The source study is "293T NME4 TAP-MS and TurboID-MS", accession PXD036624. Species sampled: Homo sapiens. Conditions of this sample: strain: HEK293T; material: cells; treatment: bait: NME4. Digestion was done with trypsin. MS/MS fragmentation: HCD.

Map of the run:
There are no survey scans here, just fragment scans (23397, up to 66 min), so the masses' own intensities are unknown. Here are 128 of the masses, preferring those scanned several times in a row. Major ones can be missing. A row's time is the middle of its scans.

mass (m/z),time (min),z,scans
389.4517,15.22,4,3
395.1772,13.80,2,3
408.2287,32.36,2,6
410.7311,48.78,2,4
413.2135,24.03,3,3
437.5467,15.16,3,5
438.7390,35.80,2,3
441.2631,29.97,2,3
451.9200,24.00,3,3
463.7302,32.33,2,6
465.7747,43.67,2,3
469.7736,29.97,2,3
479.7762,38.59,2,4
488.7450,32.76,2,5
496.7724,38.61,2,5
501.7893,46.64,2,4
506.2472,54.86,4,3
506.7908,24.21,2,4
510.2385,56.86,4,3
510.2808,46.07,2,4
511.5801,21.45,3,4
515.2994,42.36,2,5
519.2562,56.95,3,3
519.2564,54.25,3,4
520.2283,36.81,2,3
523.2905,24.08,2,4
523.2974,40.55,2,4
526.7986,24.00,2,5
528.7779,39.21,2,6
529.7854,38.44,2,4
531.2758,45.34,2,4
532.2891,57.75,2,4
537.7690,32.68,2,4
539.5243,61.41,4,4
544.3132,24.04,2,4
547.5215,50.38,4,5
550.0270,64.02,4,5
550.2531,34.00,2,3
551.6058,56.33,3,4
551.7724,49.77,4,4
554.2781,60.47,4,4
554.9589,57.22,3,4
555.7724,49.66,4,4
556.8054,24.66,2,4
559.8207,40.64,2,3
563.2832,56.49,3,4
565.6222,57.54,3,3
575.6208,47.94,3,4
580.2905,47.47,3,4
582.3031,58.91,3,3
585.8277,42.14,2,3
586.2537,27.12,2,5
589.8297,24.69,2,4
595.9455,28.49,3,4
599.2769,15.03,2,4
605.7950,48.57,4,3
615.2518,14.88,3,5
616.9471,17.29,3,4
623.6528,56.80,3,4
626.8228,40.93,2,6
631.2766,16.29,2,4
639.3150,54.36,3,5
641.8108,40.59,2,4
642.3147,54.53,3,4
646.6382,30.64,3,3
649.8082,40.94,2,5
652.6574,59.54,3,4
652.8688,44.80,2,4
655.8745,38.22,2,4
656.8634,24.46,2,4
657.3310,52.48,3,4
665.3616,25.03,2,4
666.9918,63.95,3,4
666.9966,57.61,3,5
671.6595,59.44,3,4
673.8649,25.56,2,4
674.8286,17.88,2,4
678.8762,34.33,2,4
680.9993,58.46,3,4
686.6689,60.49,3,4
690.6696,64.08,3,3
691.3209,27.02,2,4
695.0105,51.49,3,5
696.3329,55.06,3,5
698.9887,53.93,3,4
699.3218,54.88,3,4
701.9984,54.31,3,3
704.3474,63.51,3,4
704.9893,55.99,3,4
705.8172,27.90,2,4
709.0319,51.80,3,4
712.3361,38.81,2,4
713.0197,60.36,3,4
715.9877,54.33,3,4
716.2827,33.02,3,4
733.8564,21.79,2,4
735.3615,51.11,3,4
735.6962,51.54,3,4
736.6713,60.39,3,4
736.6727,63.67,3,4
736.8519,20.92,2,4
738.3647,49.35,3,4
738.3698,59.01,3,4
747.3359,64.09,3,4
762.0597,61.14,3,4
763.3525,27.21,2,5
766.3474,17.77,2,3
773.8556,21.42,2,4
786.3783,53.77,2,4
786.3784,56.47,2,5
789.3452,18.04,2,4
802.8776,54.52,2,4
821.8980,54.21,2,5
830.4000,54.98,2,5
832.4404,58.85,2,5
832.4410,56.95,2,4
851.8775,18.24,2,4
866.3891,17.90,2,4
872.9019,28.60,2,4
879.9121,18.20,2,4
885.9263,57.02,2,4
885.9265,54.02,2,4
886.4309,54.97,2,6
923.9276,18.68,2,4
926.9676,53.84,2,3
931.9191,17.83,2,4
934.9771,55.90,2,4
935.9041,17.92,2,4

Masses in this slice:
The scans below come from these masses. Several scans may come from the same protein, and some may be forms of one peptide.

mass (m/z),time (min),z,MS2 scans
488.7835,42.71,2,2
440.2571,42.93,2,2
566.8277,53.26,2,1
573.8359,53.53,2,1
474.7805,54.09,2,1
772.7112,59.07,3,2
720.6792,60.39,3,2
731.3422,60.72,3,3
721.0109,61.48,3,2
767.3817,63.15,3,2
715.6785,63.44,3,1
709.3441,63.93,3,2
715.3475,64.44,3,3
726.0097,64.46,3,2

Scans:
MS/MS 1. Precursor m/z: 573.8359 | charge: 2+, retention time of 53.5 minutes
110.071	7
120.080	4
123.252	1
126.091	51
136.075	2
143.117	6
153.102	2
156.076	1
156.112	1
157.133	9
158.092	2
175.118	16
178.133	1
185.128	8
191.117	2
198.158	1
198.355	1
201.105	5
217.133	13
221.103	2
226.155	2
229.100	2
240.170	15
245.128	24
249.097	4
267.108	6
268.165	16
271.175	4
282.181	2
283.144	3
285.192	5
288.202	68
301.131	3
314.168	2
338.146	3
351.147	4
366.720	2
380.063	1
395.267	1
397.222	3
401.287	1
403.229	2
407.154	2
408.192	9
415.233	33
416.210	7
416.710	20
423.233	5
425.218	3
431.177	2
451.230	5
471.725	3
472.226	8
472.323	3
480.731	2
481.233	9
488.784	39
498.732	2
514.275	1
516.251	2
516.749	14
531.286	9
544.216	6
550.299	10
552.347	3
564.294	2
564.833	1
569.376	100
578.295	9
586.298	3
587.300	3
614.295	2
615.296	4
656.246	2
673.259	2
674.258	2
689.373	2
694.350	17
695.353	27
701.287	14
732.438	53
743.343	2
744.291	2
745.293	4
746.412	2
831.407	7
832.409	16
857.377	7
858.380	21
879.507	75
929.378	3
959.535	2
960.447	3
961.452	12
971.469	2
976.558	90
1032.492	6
Peaks accounted for: [(175.118, "y1"), (288.202, "y2"), (401.287, "y3"), (472.323, "y4"), (569.376, "y5"), (285.192, "y5²⁺"), (732.438, "y6"), (366.720, "y6²⁺"), (879.507, "y7"), (976.558, "y8"), (488.784, "y8²⁺"), (268.165, "b2"), (415.233, "b3"), (578.295, "b4"), (158.092, "y1-NH3"), (271.175, "y2-NH3"), (552.347, "y5-NH3"), (959.535, "y8-NH3"), (397.222, "b3-H2O"), (143.117, "a1"), (240.170, "a2"), (550.299, "a4"), (564.833, "parent-H2O²⁺"), (157.133, "AL-CO internal"), (185.128, "AL internal"), (217.133, "PF-CO internal"), (245.128, "PF internal"), (282.181, "PAL internal"), (395.267, "PALI internal"), (408.192, "PFY internal"), (120.080, "imm F"), (136.075, "imm Y")]
Likeliest peptide: [Acetyl]-KPFYPALIR
ID confidence: fairly high, 90%
Protein: Nucleoside diphosphate kinase, mitochondrial (NME4, O00746)

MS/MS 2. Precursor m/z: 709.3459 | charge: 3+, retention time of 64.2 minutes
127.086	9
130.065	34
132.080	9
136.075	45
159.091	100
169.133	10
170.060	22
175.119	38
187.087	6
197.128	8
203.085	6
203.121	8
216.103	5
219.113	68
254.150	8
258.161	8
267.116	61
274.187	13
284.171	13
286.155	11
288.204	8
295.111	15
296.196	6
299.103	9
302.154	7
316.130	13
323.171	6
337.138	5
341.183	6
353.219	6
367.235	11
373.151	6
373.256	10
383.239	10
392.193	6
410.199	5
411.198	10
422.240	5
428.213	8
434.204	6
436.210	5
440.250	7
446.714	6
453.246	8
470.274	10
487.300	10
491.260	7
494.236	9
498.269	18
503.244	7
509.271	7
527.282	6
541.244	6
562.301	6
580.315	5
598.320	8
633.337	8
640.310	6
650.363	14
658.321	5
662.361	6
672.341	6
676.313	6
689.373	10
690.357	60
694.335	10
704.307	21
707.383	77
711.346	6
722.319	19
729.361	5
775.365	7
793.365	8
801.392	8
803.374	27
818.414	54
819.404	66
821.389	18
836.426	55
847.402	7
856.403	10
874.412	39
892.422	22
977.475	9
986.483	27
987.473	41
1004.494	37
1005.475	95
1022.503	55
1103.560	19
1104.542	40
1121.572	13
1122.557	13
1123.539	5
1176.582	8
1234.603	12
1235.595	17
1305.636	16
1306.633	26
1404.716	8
Peaks accounted for: none made
Likeliest peptide: no peptide assigned

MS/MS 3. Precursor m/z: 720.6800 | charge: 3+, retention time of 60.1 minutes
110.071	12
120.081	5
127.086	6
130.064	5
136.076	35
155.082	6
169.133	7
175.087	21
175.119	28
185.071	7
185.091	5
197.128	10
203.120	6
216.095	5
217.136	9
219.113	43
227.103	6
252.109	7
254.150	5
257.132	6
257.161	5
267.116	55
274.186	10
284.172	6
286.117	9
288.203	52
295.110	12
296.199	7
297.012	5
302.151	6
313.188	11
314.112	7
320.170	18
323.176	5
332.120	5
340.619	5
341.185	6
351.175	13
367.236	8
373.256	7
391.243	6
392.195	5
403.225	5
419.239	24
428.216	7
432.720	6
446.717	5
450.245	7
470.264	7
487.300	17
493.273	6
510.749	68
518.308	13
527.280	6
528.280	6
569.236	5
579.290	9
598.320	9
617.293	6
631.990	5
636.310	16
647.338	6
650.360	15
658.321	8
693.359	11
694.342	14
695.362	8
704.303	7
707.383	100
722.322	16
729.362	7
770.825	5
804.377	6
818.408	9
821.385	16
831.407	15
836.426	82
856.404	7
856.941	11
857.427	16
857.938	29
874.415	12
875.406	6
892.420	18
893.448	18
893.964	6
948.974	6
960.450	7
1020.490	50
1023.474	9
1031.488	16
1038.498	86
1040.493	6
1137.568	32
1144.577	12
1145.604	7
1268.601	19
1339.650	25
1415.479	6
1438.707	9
Peaks accounted for: [(175.119, "y1"), (274.186, "y2"), (373.256, "y3"), (487.300, "y4"), (650.360, "y5"), (707.383, "y6"), (836.426, "y7"), (1038.498, "y8"), (1137.568, "y9"), (1268.601, "y10"), (1339.650, "y11"), (1438.707, "y12"), (295.110, "b2"), (722.322, "b7"), (821.385, "b8"), (892.420, "b9"), (1023.474, "b10"), (257.161, "y2-NH3"), (818.408, "y7-H2O"), (1020.490, "y8-H2O"), (510.749, "y8-H2O²⁺"), (704.303, "b7-H2O"), (874.415, "b9-H2O"), (267.116, "a2"), (127.086, "GP-CO internal"), (155.082, "GP internal"), (169.133, "PV-CO internal"), (197.128, "PV internal"), (254.150, "GPV internal"), (296.199, "PVV internal"), (302.151, "VW[Oxidation] internal"), (313.188, "NVV internal"), (367.236, "PVVA internal"), (136.076, "imm Y")]
Likeliest peptide: YMSSGPVVAMVW[Oxidation]EGYNVVR
ID confidence: high, 99%
Protein: Nucleoside diphosphate kinase, mitochondrial (NME4, O00746)

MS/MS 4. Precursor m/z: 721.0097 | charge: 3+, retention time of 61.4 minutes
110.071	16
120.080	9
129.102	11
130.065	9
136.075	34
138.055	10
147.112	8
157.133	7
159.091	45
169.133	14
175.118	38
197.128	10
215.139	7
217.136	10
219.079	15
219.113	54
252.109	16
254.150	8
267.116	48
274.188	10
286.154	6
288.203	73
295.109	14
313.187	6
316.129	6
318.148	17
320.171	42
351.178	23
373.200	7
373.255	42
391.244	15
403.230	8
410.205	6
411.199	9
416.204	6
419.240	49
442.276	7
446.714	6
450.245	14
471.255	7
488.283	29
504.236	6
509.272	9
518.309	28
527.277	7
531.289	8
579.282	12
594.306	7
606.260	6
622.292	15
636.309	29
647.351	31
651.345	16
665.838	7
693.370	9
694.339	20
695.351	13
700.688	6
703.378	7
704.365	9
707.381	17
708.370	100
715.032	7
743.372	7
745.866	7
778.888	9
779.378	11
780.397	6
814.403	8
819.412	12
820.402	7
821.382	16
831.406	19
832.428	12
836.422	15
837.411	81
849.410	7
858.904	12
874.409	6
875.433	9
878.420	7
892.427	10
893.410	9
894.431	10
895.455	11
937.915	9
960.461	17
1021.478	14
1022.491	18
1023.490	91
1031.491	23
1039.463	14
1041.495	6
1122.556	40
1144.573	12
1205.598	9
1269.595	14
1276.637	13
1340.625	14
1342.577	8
Relative to scan 3, this peptide measures about 0.99 Da heavier. Shared peaks include that scan's b2, b8, b9, y1, y2 and y3. Shifted by that mass: that scan's y4 to 488.283, y5 to 651.345, y6 to 708.370, y7 to 837.411, y10 to 1269.595.
Peaks accounted for: [(175.118, "y1"), (274.188, "y2"), (373.255, "y3"), (488.283, "y4"), (651.345, "y5"), (708.370, "y6"), (837.411, "y7"), (1023.490, "y8"), (1122.556, "y9"), (1269.595, "y10"), (1340.625, "y11"), (295.109, "b2"), (821.382, "b8"), (892.427, "b9"), (1039.463, "b10"), (471.255, "y4-NH3"), (819.412, "y7-H2O"), (410.205, "y7-H2O²⁺"), (1205.598, "y10-CH4SO"), (1276.637, "y11-CH4SO"), (874.409, "b9-H2O"), (267.116, "a2"), (254.150, "GPV internal"), (318.148, "VAM[Oxidation] internal"), (136.075, "imm Y"), (159.091, "imm W")]
Likeliest peptide: YMSSGPVVAM[Oxidation]VWEGYN[Deamidated]VVR
ID confidence: high, 99%
Protein: Nucleoside diphosphate kinase, mitochondrial (NME4, O00746)

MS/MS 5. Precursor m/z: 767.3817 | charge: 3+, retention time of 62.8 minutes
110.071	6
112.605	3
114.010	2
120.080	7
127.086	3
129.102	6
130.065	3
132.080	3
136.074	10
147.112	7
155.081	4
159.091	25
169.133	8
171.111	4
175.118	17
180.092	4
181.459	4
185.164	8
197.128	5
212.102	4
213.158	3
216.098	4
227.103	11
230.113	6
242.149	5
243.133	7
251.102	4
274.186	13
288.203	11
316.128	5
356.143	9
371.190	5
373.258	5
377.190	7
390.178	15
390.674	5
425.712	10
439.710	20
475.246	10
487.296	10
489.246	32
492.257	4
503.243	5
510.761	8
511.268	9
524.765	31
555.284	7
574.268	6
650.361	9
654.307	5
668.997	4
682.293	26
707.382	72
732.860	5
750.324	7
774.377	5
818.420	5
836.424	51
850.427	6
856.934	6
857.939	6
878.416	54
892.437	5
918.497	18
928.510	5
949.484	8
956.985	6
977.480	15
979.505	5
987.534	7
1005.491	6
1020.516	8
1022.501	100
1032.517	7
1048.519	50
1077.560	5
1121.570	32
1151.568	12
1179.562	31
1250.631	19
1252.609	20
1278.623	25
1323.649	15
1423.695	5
Relative to scan 3, this peptide measures about 140.11 Da heavier. Shared peaks include scan 3's y1, y2, y3, y4, y5, y6 and y7.
Peaks accounted for: [(175.118, "y1"), (274.186, "y2"), (373.258, "y3"), (487.296, "y4"), (650.361, "y5"), (707.382, "y6"), (836.424, "y7"), (1022.501, "y8"), (1121.570, "y9"), (1252.609, "y10"), (1323.649, "y11"), (682.293, "b6"), (390.178, "b7²⁺"), (878.416, "b8"), (439.710, "b8²⁺"), (977.480, "b9"), (489.246, "b9²⁺"), (1048.519, "b10"), (524.765, "b10²⁺"), (1179.562, "b11"), (1278.623, "b12"), (732.860, "b13²⁺"), (818.420, "y7-H2O"), (503.243, "y8-NH3²⁺"), (850.427, "a8"), (949.484, "a9"), (1151.568, "a11"), (1250.631, "a12"), (127.086, "GP-CO internal"), (155.081, "GP internal"), (169.133, "PV-CO internal"), (171.111, "VA internal"), (197.128, "PV internal"), (316.128, "WE internal"), (136.074, "imm Y"), (159.091, "imm W")]
Likeliest peptide: RYMSSGPVVAMVWEGYNVVR
ID confidence: high, 99%
Protein: Nucleoside diphosphate kinase, mitochondrial (NME4, O00746)

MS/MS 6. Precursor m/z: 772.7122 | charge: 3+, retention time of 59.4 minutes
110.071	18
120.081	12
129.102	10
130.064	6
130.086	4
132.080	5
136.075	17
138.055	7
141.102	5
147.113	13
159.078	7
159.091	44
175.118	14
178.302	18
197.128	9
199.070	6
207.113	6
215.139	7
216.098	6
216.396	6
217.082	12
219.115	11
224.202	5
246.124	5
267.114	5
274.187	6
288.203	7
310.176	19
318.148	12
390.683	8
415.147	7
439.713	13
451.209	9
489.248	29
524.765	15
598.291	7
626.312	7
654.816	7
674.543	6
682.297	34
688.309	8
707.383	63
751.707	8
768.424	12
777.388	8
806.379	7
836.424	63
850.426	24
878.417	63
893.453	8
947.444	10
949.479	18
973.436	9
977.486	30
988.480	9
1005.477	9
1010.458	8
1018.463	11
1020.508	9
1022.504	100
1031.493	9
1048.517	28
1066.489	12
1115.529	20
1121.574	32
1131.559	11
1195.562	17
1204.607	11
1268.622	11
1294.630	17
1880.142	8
Compared with scan 5, the neutral mass is about 15.99 Da heavier. The peaks in common include scan 5's b10, b10²⁺, y1, y2, y6, y7, y8 and y9. Moved by the same mass: scan 5's b11 to 1195.562, b12 to 1294.630.
Peaks accounted for: [(175.118, "y1"), (274.187, "y2"), (707.383, "y6"), (836.424, "y7"), (1022.504, "y8"), (1121.574, "y9"), (451.209, "b3"), (682.297, "b6"), (878.417, "b8"), (439.713, "b8²⁺"), (977.486, "b9"), (489.248, "b9²⁺"), (1048.517, "b10"), (524.765, "b10²⁺"), (1195.562, "b11"), (1294.630, "b12"), (1005.477, "y8-NH3"), (1204.607, "y10-CH4SO"), (1031.493, "b10-NH3"), (1131.559, "b11-CH4SO"), (850.426, "a8"), (197.128, "PV internal"), (318.148, "VAM[Oxidation] internal"), (136.075, "imm Y"), (159.091, "imm W")]
Likeliest peptide: RYMSSGPVVAM[Oxidation]VWEGYNVVR
ID confidence: high, 99%
Protein: Nucleoside diphosphate kinase, mitochondrial (NME4, O00746)

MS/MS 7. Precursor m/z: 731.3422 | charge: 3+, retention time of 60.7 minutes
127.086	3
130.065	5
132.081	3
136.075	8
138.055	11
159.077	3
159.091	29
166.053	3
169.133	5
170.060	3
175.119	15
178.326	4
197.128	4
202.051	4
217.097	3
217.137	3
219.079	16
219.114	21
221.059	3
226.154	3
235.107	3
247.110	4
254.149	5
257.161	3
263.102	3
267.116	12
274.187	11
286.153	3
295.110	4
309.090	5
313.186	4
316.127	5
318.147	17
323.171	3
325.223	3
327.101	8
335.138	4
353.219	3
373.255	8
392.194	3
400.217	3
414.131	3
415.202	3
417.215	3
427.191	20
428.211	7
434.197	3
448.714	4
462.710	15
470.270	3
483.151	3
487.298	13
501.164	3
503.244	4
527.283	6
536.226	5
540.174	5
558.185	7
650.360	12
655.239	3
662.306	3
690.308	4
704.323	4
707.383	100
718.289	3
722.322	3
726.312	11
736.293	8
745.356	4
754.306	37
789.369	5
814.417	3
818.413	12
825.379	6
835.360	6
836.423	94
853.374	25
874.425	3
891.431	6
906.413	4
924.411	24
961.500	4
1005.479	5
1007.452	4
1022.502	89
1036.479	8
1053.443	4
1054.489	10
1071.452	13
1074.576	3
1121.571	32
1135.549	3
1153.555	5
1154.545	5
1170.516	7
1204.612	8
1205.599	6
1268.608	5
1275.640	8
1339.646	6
Relative to scan 3, this peptide measures about 31.99 Da heavier. Recurring here: scan 3's y2, y3, y4, y5, y6, y7, y10 and y11. Shifted by that mass: that scan's b2 to 327.101, b7 to 754.306, b8 to 853.374, b9 to 924.411.
Peaks accounted for: [(175.119, "y1"), (274.187, "y2"), (373.255, "y3"), (487.298, "y4"), (650.360, "y5"), (707.383, "y6"), (836.423, "y7"), (1022.502, "y8"), (1121.571, "y9"), (1268.608, "y10"), (1339.646, "y11"), (327.101, "b2"), (414.131, "b3"), (501.164, "b4"), (558.185, "b5"), (655.239, "b6"), (754.306, "b7"), (853.374, "b8"), (924.411, "b9"), (1071.452, "b10"), (1170.516, "b11"), (257.161, "y2-NH3"), (470.270, "y4-NH3"), (818.413, "y7-H2O"), (1005.479, "y8-NH3"), (503.244, "y8-NH3²⁺"), (1204.612, "y10-CH4SO"), (1275.640, "y11-CH4SO"), (309.090, "b2-H2O"), (483.151, "b4-H2O"), (540.174, "b5-H2O"), (736.293, "b7-H2O"), (835.360, "b8-H2O"), (1007.452, "b10-CH4SO"), (1053.443, "b10-H2O"), (726.312, "a7"), (825.379, "a8"), (169.133, "PV-CO internal"), (197.128, "PV internal"), (219.079, "AM[Oxidation] internal"), (219.114, "M[Oxidation]V-CO internal"), (247.110, "M[Oxidation]V internal"), (254.149, "GPV internal"), (286.153, "VW internal"), (313.186, "NVV internal"), (316.127, "WE internal"), (318.147, "VAM[Oxidation] internal"), (353.219, "GPVV internal"), (417.215, "VVAM[Oxidation] internal"), (136.075, "imm Y"), (159.091, "imm W")]
Likeliest peptide: YM[Dioxidation]SSGPVVAM[Oxidation]VWEGYNVVR
ID confidence: fairly high, 85%
Protein: Nucleoside diphosphate kinase, mitochondrial (NME4, O00746)

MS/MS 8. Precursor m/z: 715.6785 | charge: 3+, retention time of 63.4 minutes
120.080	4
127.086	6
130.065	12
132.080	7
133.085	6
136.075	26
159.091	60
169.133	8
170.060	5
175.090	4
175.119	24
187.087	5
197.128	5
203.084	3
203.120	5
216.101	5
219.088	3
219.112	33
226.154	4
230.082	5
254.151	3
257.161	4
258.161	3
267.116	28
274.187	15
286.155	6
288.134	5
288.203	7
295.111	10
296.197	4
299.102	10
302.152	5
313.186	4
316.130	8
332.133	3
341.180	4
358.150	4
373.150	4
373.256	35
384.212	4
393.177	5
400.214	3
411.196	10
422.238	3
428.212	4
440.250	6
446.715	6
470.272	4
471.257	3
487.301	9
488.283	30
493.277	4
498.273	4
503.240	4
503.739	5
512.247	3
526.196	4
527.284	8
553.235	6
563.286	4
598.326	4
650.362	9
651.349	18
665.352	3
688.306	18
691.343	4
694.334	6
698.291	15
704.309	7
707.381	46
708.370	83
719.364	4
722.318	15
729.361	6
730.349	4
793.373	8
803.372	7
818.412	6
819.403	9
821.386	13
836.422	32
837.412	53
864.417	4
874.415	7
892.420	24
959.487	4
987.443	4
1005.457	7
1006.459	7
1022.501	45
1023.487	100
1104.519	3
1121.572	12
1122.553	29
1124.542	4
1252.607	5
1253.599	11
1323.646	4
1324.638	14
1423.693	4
Against scan 4, this peptide measures about 15.99 Da lighter. Recurring here: that scan's y1, y2, y3, y4, y5, y6, y7 and y8. Shifted by that mass: that scan's y10 to 1253.599, y11 to 1324.638.
Peaks accounted for: [(175.119, "y1"), (274.187, "y2"), (373.256, "y3"), (488.283, "y4"), (651.349, "y5"), (708.370, "y6"), (837.412, "y7"), (1023.487, "y8"), (512.247, "y8²⁺"), (1253.599, "y10"), (1324.638, "y11"), (1423.693, "y12"), (295.111, "b2"), (526.196, "b5"), (722.318, "b7"), (821.386, "b8"), (892.420, "b9"), (257.161, "y2-NH3"), (470.272, "y4-H2O"), (471.257, "y4-NH3"), (691.343, "y6-NH3"), (819.403, "y7-H2O"), (1006.459, "y8-NH3"), (503.240, "y8-H2O²⁺"), (503.739, "y8-NH3²⁺"), (704.309, "b7-H2O"), (803.372, "b8-H2O"), (874.415, "b9-H2O"), (1005.457, "b10-H2O"), (1104.519, "b11-H2O"), (267.116, "a2"), (169.133, "PV-CO internal"), (175.090, "AM-CO internal"), (197.128, "PV internal"), (203.084, "AM internal"), (254.151, "GPV internal"), (258.161, "VW-CO internal"), (286.155, "VW internal"), (288.134, "WE-CO internal"), (296.197, "PVV internal"), (302.152, "VAM internal"), (316.130, "WE internal"), (341.180, "SGPV internal"), (373.150, "WEG internal"), (498.273, "PVVAM internal"), (136.075, "imm Y"), (159.091, "imm W")]
Likeliest peptide: YMSSGPVVAMVWEGYN[Deamidated]VVR
ID confidence: high, 99%
Protein: Nucleoside diphosphate kinase, mitochondrial (NME4, O00746)

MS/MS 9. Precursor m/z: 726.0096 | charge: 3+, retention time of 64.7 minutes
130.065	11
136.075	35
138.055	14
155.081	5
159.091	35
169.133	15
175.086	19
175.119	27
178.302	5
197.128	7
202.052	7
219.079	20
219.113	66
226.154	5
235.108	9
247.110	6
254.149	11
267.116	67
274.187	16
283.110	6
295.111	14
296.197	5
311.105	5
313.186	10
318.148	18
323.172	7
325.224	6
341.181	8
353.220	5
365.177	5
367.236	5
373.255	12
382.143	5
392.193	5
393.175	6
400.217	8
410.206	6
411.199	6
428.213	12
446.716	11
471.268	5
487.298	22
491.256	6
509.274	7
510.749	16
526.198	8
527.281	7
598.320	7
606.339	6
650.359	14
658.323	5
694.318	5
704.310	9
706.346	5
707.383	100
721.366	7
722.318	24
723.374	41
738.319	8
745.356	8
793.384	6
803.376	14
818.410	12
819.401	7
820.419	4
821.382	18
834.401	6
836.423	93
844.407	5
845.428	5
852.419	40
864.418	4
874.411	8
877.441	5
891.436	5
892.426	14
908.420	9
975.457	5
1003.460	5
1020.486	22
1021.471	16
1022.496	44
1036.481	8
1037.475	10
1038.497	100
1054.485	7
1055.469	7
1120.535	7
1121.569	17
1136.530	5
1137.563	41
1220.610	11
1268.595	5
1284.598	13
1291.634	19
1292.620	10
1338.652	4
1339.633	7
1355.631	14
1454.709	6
Relative to scan 3, the neutral mass is about 15.99 Da heavier. Shared peaks include scan 3's y2, y3, y4, y5, y6, y7, y8 and y9. Moved by the same mass: scan 3's y10 to 1284.598, y11 to 1355.631, y12 to 1454.709.
Peaks accounted for: [(175.119, "y1"), (274.187, "y2"), (373.255, "y3"), (487.298, "y4"), (650.359, "y5"), (707.383, "y6"), (836.423, "y7"), (1038.497, "y8"), (1137.563, "y9"), (1284.598, "y10"), (1355.631, "y11"), (1454.709, "y12"), (295.111, "b2"), (382.143, "b3"), (526.198, "b5"), (722.318, "b7"), (821.382, "b8"), (892.426, "b9"), (818.410, "y7-H2O"), (819.401, "y7-NH3"), (410.206, "y7-NH3²⁺"), (1020.486, "y8-H2O"), (1021.471, "y8-NH3"), (510.749, "y8-H2O²⁺"), (1220.610, "y10-CH4SO"), (1291.634, "y11-CH4SO"), (845.428, "y15-H2O²⁺"), (704.310, "b7-H2O"), (803.376, "b8-H2O"), (874.411, "b9-H2O"), (975.457, "b10-CH4SO"), (267.116, "a2"), (694.318, "a7"), (155.081, "GP internal"), (169.133, "PV-CO internal"), (197.128, "PV internal"), (219.079, "MS internal"), (247.110, "M[Oxidation]V internal"), (254.149, "GPV internal"), (296.197, "PVV internal"), (313.186, "NVV internal"), (318.148, "VAM[Oxidation] internal"), (341.181, "SGPV internal"), (353.220, "GPVV internal"), (367.236, "PVVA internal"), (136.075, "imm Y"), (159.091, "imm W")]
Likeliest peptide: YMSSGPVVAM[Oxidation]VW[Oxidation]EGYNVVR
ID confidence: high, 99%
Protein: Nucleoside diphosphate kinase, mitochondrial (NME4, O00746)

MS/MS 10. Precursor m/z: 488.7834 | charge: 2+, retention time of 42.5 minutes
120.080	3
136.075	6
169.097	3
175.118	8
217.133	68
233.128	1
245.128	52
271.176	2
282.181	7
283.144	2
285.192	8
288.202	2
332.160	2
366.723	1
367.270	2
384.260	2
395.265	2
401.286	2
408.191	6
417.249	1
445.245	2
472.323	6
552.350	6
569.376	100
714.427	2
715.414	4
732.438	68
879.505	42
Against scan 1, the neutral mass is about 170.11 Da lighter. The peaks in common include that scan's y2, y3, y4, y5, y5²⁺, y6, y6²⁺ and y7. Moved by the same mass: scan 1's b3 to 245.128 (b2 here), b4 to 408.191 (b3 here).
Peaks accounted for: [(175.118, "y1"), (288.202, "y2"), (401.286, "y3"), (472.323, "y4"), (569.376, "y5"), (285.192, "y5²⁺"), (732.438, "y6"), (366.723, "y6²⁺"), (879.505, "y7"), (245.128, "b2"), (408.191, "b3"), (271.176, "y2-NH3"), (384.260, "y3-NH3"), (552.350, "y5-NH3"), (715.414, "y6-NH3"), (217.133, "a2"), (169.097, "PA internal"), (282.181, "PAL internal"), (332.160, "YPA internal"), (395.265, "PALI internal"), (445.245, "YPAL internal"), (120.080, "imm F"), (136.075, "imm Y")]
Likeliest peptide: PFYPALIR
ID confidence: high, 99%
Protein: Nucleoside diphosphate kinase, mitochondrial (NME4, O00746)

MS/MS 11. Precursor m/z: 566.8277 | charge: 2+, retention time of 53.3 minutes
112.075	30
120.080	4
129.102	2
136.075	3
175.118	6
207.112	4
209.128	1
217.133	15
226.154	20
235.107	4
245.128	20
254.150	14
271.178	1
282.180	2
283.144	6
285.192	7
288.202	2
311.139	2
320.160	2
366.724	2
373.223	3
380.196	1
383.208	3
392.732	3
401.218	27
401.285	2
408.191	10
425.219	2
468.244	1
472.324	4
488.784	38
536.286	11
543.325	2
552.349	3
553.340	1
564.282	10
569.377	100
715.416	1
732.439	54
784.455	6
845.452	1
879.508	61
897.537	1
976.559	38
Peaks accounted for: [(175.118, "y1"), (288.202, "y2"), (401.285, "y3"), (472.324, "y4"), (569.377, "y5"), (285.192, "y5²⁺"), (732.439, "y6"), (366.724, "y6²⁺"), (879.508, "y7"), (976.559, "y8"), (488.784, "y8²⁺"), (254.150, "b2"), (401.218, "b3"), (564.282, "b4"), (845.452, "b7"), (271.178, "y2-NH3"), (552.349, "y5-NH3"), (715.416, "y6-NH3"), (383.208, "b3-H2O"), (129.102, "a1"), (226.154, "a2"), (373.223, "a3"), (536.286, "a4"), (217.133, "PF-CO internal"), (245.128, "PF internal"), (282.180, "PAL internal"), (283.144, "FY-CO internal"), (311.139, "FY internal"), (408.191, "PFY internal"), (120.080, "imm F"), (136.075, "imm Y")]
Likeliest peptide: K[Formyl]PFYPALIR
ID confidence: low, 45%
Other candidates: [Formyl]-KPFYPALIR - low, 40%
Protein: Nucleoside diphosphate kinase, mitochondrial (NME4, O00746)

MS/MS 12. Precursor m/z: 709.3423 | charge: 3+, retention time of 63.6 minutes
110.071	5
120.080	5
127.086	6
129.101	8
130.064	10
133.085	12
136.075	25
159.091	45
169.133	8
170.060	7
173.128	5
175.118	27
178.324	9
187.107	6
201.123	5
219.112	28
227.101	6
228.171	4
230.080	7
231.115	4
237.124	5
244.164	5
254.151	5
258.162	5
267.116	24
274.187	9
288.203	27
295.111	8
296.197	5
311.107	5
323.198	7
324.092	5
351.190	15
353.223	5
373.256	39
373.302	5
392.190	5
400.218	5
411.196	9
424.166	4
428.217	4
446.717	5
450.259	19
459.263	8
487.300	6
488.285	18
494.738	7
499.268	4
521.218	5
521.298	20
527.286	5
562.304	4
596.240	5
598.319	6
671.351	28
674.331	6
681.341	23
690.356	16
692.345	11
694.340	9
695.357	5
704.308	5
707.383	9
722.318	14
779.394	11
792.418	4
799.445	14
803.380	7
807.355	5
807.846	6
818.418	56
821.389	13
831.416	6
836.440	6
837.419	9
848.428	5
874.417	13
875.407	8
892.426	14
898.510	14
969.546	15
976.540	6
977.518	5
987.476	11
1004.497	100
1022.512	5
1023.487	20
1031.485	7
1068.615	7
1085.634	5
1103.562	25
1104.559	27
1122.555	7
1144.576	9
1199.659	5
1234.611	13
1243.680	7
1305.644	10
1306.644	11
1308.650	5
Peaks accounted for: none made
Likeliest peptide: unidentified

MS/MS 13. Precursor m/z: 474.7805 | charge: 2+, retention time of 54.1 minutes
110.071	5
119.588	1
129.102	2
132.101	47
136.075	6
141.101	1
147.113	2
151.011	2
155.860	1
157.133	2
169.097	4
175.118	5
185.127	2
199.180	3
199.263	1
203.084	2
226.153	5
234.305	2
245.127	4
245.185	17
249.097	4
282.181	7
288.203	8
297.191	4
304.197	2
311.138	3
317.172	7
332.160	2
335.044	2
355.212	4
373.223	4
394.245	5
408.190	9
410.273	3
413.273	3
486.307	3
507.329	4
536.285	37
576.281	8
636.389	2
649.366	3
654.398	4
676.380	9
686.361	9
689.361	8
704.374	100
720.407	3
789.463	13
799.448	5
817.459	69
Peaks accounted for: [(132.101, "y1"), (245.185, "y2"), (413.273, "y4"), (226.153, "b2"), (373.223, "b3"), (536.285, "b4"), (317.172, "b5²⁺"), (704.374, "b6"), (817.459, "b7"), (355.212, "b3-H2O"), (686.361, "b6-H2O"), (799.448, "b7-H2O"), (676.380, "a6"), (789.463, "a7"), (141.101, "PA-CO internal"), (157.133, "AL-CO internal"), (169.097, "PA internal"), (185.127, "AL internal"), (245.127, "PF internal"), (282.181, "PAL internal"), (311.138, "FY internal"), (332.160, "YPA internal"), (408.190, "PFY internal"), (576.281, "PFYPA internal"), (689.361, "PFYPAL internal"), (136.075, "imm Y")]
Likeliest peptide: KPFYPALI
ID confidence: high, 99%
Protein: Nucleoside diphosphate kinase, mitochondrial (NME4, O00746)

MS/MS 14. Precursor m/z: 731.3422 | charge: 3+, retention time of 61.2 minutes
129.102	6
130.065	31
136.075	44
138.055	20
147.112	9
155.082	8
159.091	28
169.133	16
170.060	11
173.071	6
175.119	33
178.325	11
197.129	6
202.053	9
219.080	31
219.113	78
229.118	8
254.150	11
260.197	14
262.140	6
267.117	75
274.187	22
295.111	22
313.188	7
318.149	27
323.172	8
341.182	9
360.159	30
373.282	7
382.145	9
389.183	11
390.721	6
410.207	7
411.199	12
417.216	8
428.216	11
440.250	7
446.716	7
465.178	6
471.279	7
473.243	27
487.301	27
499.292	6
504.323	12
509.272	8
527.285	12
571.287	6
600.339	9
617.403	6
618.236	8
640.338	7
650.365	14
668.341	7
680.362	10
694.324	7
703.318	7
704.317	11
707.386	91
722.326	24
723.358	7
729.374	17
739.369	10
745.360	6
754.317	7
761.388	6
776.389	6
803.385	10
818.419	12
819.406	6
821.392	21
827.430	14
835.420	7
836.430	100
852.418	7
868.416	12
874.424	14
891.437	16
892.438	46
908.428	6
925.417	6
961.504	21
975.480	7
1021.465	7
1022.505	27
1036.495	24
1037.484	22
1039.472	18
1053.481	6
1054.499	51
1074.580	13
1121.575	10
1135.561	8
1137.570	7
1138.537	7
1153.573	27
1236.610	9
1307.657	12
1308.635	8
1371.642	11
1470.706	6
Same precursor as scan 7. A modification may sit on another residue here, which would move the fragments between the two sites. Shared peaks include scan 7's y1, y2, y4, y5, y6 and y7.
Peaks accounted for: [(175.119, "y1"), (274.187, "y2"), (487.301, "y4"), (650.365, "y5"), (707.386, "y6"), (836.430, "y7"), (1054.499, "y8"), (1153.573, "y9"), (1371.642, "y11"), (1470.706, "y12"), (295.111, "b2"), (382.145, "b3"), (722.326, "b7"), (821.392, "b8"), (892.438, "b9"), (1039.472, "b10"), (1138.537, "b11"), (818.419, "y7-H2O"), (819.406, "y7-NH3"), (410.207, "y7-NH3²⁺"), (1036.495, "y8-H2O"), (1037.484, "y8-NH3"), (1135.561, "y9-H2O"), (1236.610, "y10-CH4SO"), (776.389, "y13-H2O²⁺"), (704.317, "b7-H2O"), (803.385, "b8-H2O"), (874.424, "b9-H2O"), (1021.465, "b10-H2O"), (267.117, "a2"), (694.324, "a7"), (155.082, "GP internal"), (169.133, "PV-CO internal"), (197.129, "PV internal"), (219.080, "MS internal"), (254.150, "GPV internal"), (313.188, "NVV internal"), (318.149, "VW[Dioxidation] internal"), (341.182, "SGPV internal"), (417.216, "VVAM[Oxidation] internal"), (136.075, "imm Y"), (159.091, "imm W")]
Likeliest peptide: YMSSGPVVAM[Oxidation]VW[Dioxidation]EGYNVVR
ID confidence: fairly high, 90%
Protein: Nucleoside diphosphate kinase, mitochondrial (NME4, O00746)

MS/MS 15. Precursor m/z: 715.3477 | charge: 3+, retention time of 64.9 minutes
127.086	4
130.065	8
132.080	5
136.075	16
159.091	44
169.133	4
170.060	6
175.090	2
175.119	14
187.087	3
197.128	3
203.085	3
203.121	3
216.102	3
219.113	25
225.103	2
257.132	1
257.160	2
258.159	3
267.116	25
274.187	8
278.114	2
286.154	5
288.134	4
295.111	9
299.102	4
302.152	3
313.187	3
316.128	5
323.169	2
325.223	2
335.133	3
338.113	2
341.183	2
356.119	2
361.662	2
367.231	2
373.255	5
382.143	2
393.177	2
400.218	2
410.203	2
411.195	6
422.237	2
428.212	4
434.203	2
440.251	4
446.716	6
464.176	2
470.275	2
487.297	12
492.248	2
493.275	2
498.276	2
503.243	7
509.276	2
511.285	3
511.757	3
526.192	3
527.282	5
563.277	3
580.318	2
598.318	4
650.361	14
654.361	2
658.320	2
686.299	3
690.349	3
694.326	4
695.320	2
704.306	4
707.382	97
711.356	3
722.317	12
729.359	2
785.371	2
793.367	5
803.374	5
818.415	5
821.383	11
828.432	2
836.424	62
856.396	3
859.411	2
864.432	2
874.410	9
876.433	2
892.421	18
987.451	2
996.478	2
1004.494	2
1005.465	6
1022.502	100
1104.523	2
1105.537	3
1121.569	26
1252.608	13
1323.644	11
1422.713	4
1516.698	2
Relative to scan 8, the neutral mass is about 0.99 Da lighter. Recurring here: that scan's b2, b5, b7, b8, b9, y1, y2 and y3. Moved by the same mass: scan 8's y4 to 487.297, y5 to 650.361, y6 to 707.382, y7 to 836.424, y8 to 1022.502.
Peaks accounted for: [(175.119, "y1"), (274.187, "y2"), (373.255, "y3"), (487.297, "y4"), (650.361, "y5"), (707.382, "y6"), (836.424, "y7"), (1022.502, "y8"), (511.757, "y8²⁺"), (1121.569, "y9"), (1252.608, "y10"), (1323.644, "y11"), (1422.713, "y12"), (295.111, "b2"), (382.143, "b3"), (526.192, "b5"), (722.317, "b7"), (821.383, "b8"), (892.421, "b9"), (257.160, "y2-NH3"), (470.275, "y4-NH3"), (690.349, "y6-NH3"), (818.415, "y7-H2O"), (410.203, "y7-NH3²⁺"), (1004.494, "y8-H2O"), (503.243, "y8-NH3²⁺"), (704.306, "b7-H2O"), (803.374, "b8-H2O"), (874.410, "b9-H2O"), (1104.523, "b11-H2O"), (267.116, "a2"), (169.133, "PV-CO internal"), (175.090, "AM-CO internal"), (197.128, "PV internal"), (203.085, "AM internal"), (258.159, "VW-CO internal"), (278.114, "YN internal"), (286.154, "VW internal"), (288.134, "WE-CO internal"), (302.152, "VAM internal"), (313.187, "NVV internal"), (316.128, "WE internal"), (335.133, "GYN internal"), (341.183, "SGPV internal"), (367.231, "PVVA internal"), (434.203, "GYNV internal"), (464.176, "EGYN internal"), (498.276, "PVVAM internal"), (136.075, "imm Y"), (159.091, "imm W")]
Likeliest peptide: YMSSGPVVAMVWEGYNVVR
ID confidence: high, 99%
Protein: Nucleoside diphosphate kinase, mitochondrial (NME4, O00746)

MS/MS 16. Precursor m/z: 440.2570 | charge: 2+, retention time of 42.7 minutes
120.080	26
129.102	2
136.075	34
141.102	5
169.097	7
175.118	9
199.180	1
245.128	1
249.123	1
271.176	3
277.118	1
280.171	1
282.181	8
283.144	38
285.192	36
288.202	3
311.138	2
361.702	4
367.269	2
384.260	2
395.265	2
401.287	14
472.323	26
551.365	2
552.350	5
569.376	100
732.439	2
Relative to scan 10, the neutral mass is about 97.05 Da lighter. Recurring here: scan 10's y1, y2, y3, y4, y5, y5²⁺ and y6. Shifted by that mass: scan 10's b3 to 311.138 (b2 here).
Peaks accounted for: [(175.118, "y1"), (288.202, "y2"), (401.287, "y3"), (472.323, "y4"), (569.376, "y5"), (285.192, "y5²⁺"), (732.439, "y6"), (311.138, "b2"), (271.176, "y2-NH3"), (384.260, "y3-NH3"), (552.350, "y5-NH3"), (283.144, "a2"), (141.102, "PA-CO internal"), (169.097, "PA internal"), (282.181, "PAL internal"), (395.265, "PALI internal"), (120.080, "imm F"), (136.075, "imm Y")]
Likeliest peptide: FYPALIR
ID confidence: high, 99%
Protein: Nucleoside diphosphate kinase, mitochondrial (NME4, O00746)

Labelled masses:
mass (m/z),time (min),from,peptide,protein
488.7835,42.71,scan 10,PFYPALIR,NME4
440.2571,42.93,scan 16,FYPALIR,NME4
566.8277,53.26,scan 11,K[Formyl]PFYPALIR (site uncertain),NME4
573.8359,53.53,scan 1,[Acetyl]-KPFYPALIR,NME4
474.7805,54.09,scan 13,KPFYPALI,NME4
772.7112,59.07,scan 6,RYMSSGPVVAM[Oxidation]VWEGYNVVR,NME4
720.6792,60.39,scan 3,YMSSGPVVAMVW[Oxidation]EGYNVVR,NME4
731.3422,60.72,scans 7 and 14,YMSSGPVVAM[Oxidation]VW[Dioxidation]EGYNVVR,NME4
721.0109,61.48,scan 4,YMSSGPVVAM[Oxidation]VWEGYN[Deamidated]VVR,NME4
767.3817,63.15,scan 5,RYMSSGPVVAMVWEGYNVVR,NME4
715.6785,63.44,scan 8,YMSSGPVVAMVWEGYN[Deamidated]VVR,NME4
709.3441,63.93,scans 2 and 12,unknown,-
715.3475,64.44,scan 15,YMSSGPVVAMVWEGYNVVR,NME4
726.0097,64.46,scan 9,YMSSGPVVAM[Oxidation]VW[Oxidation]EGYNVVR,NME4

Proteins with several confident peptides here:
- Scans 1, 3, 4, 5, 6, 7, 8, 9, 10, 11, 13, 14, 15 and 16: 6 peptides of Nucleoside diphosphate kinase, mitochondrial (NME4, O00746). These scans cover residues 91-118 of its 187 residues.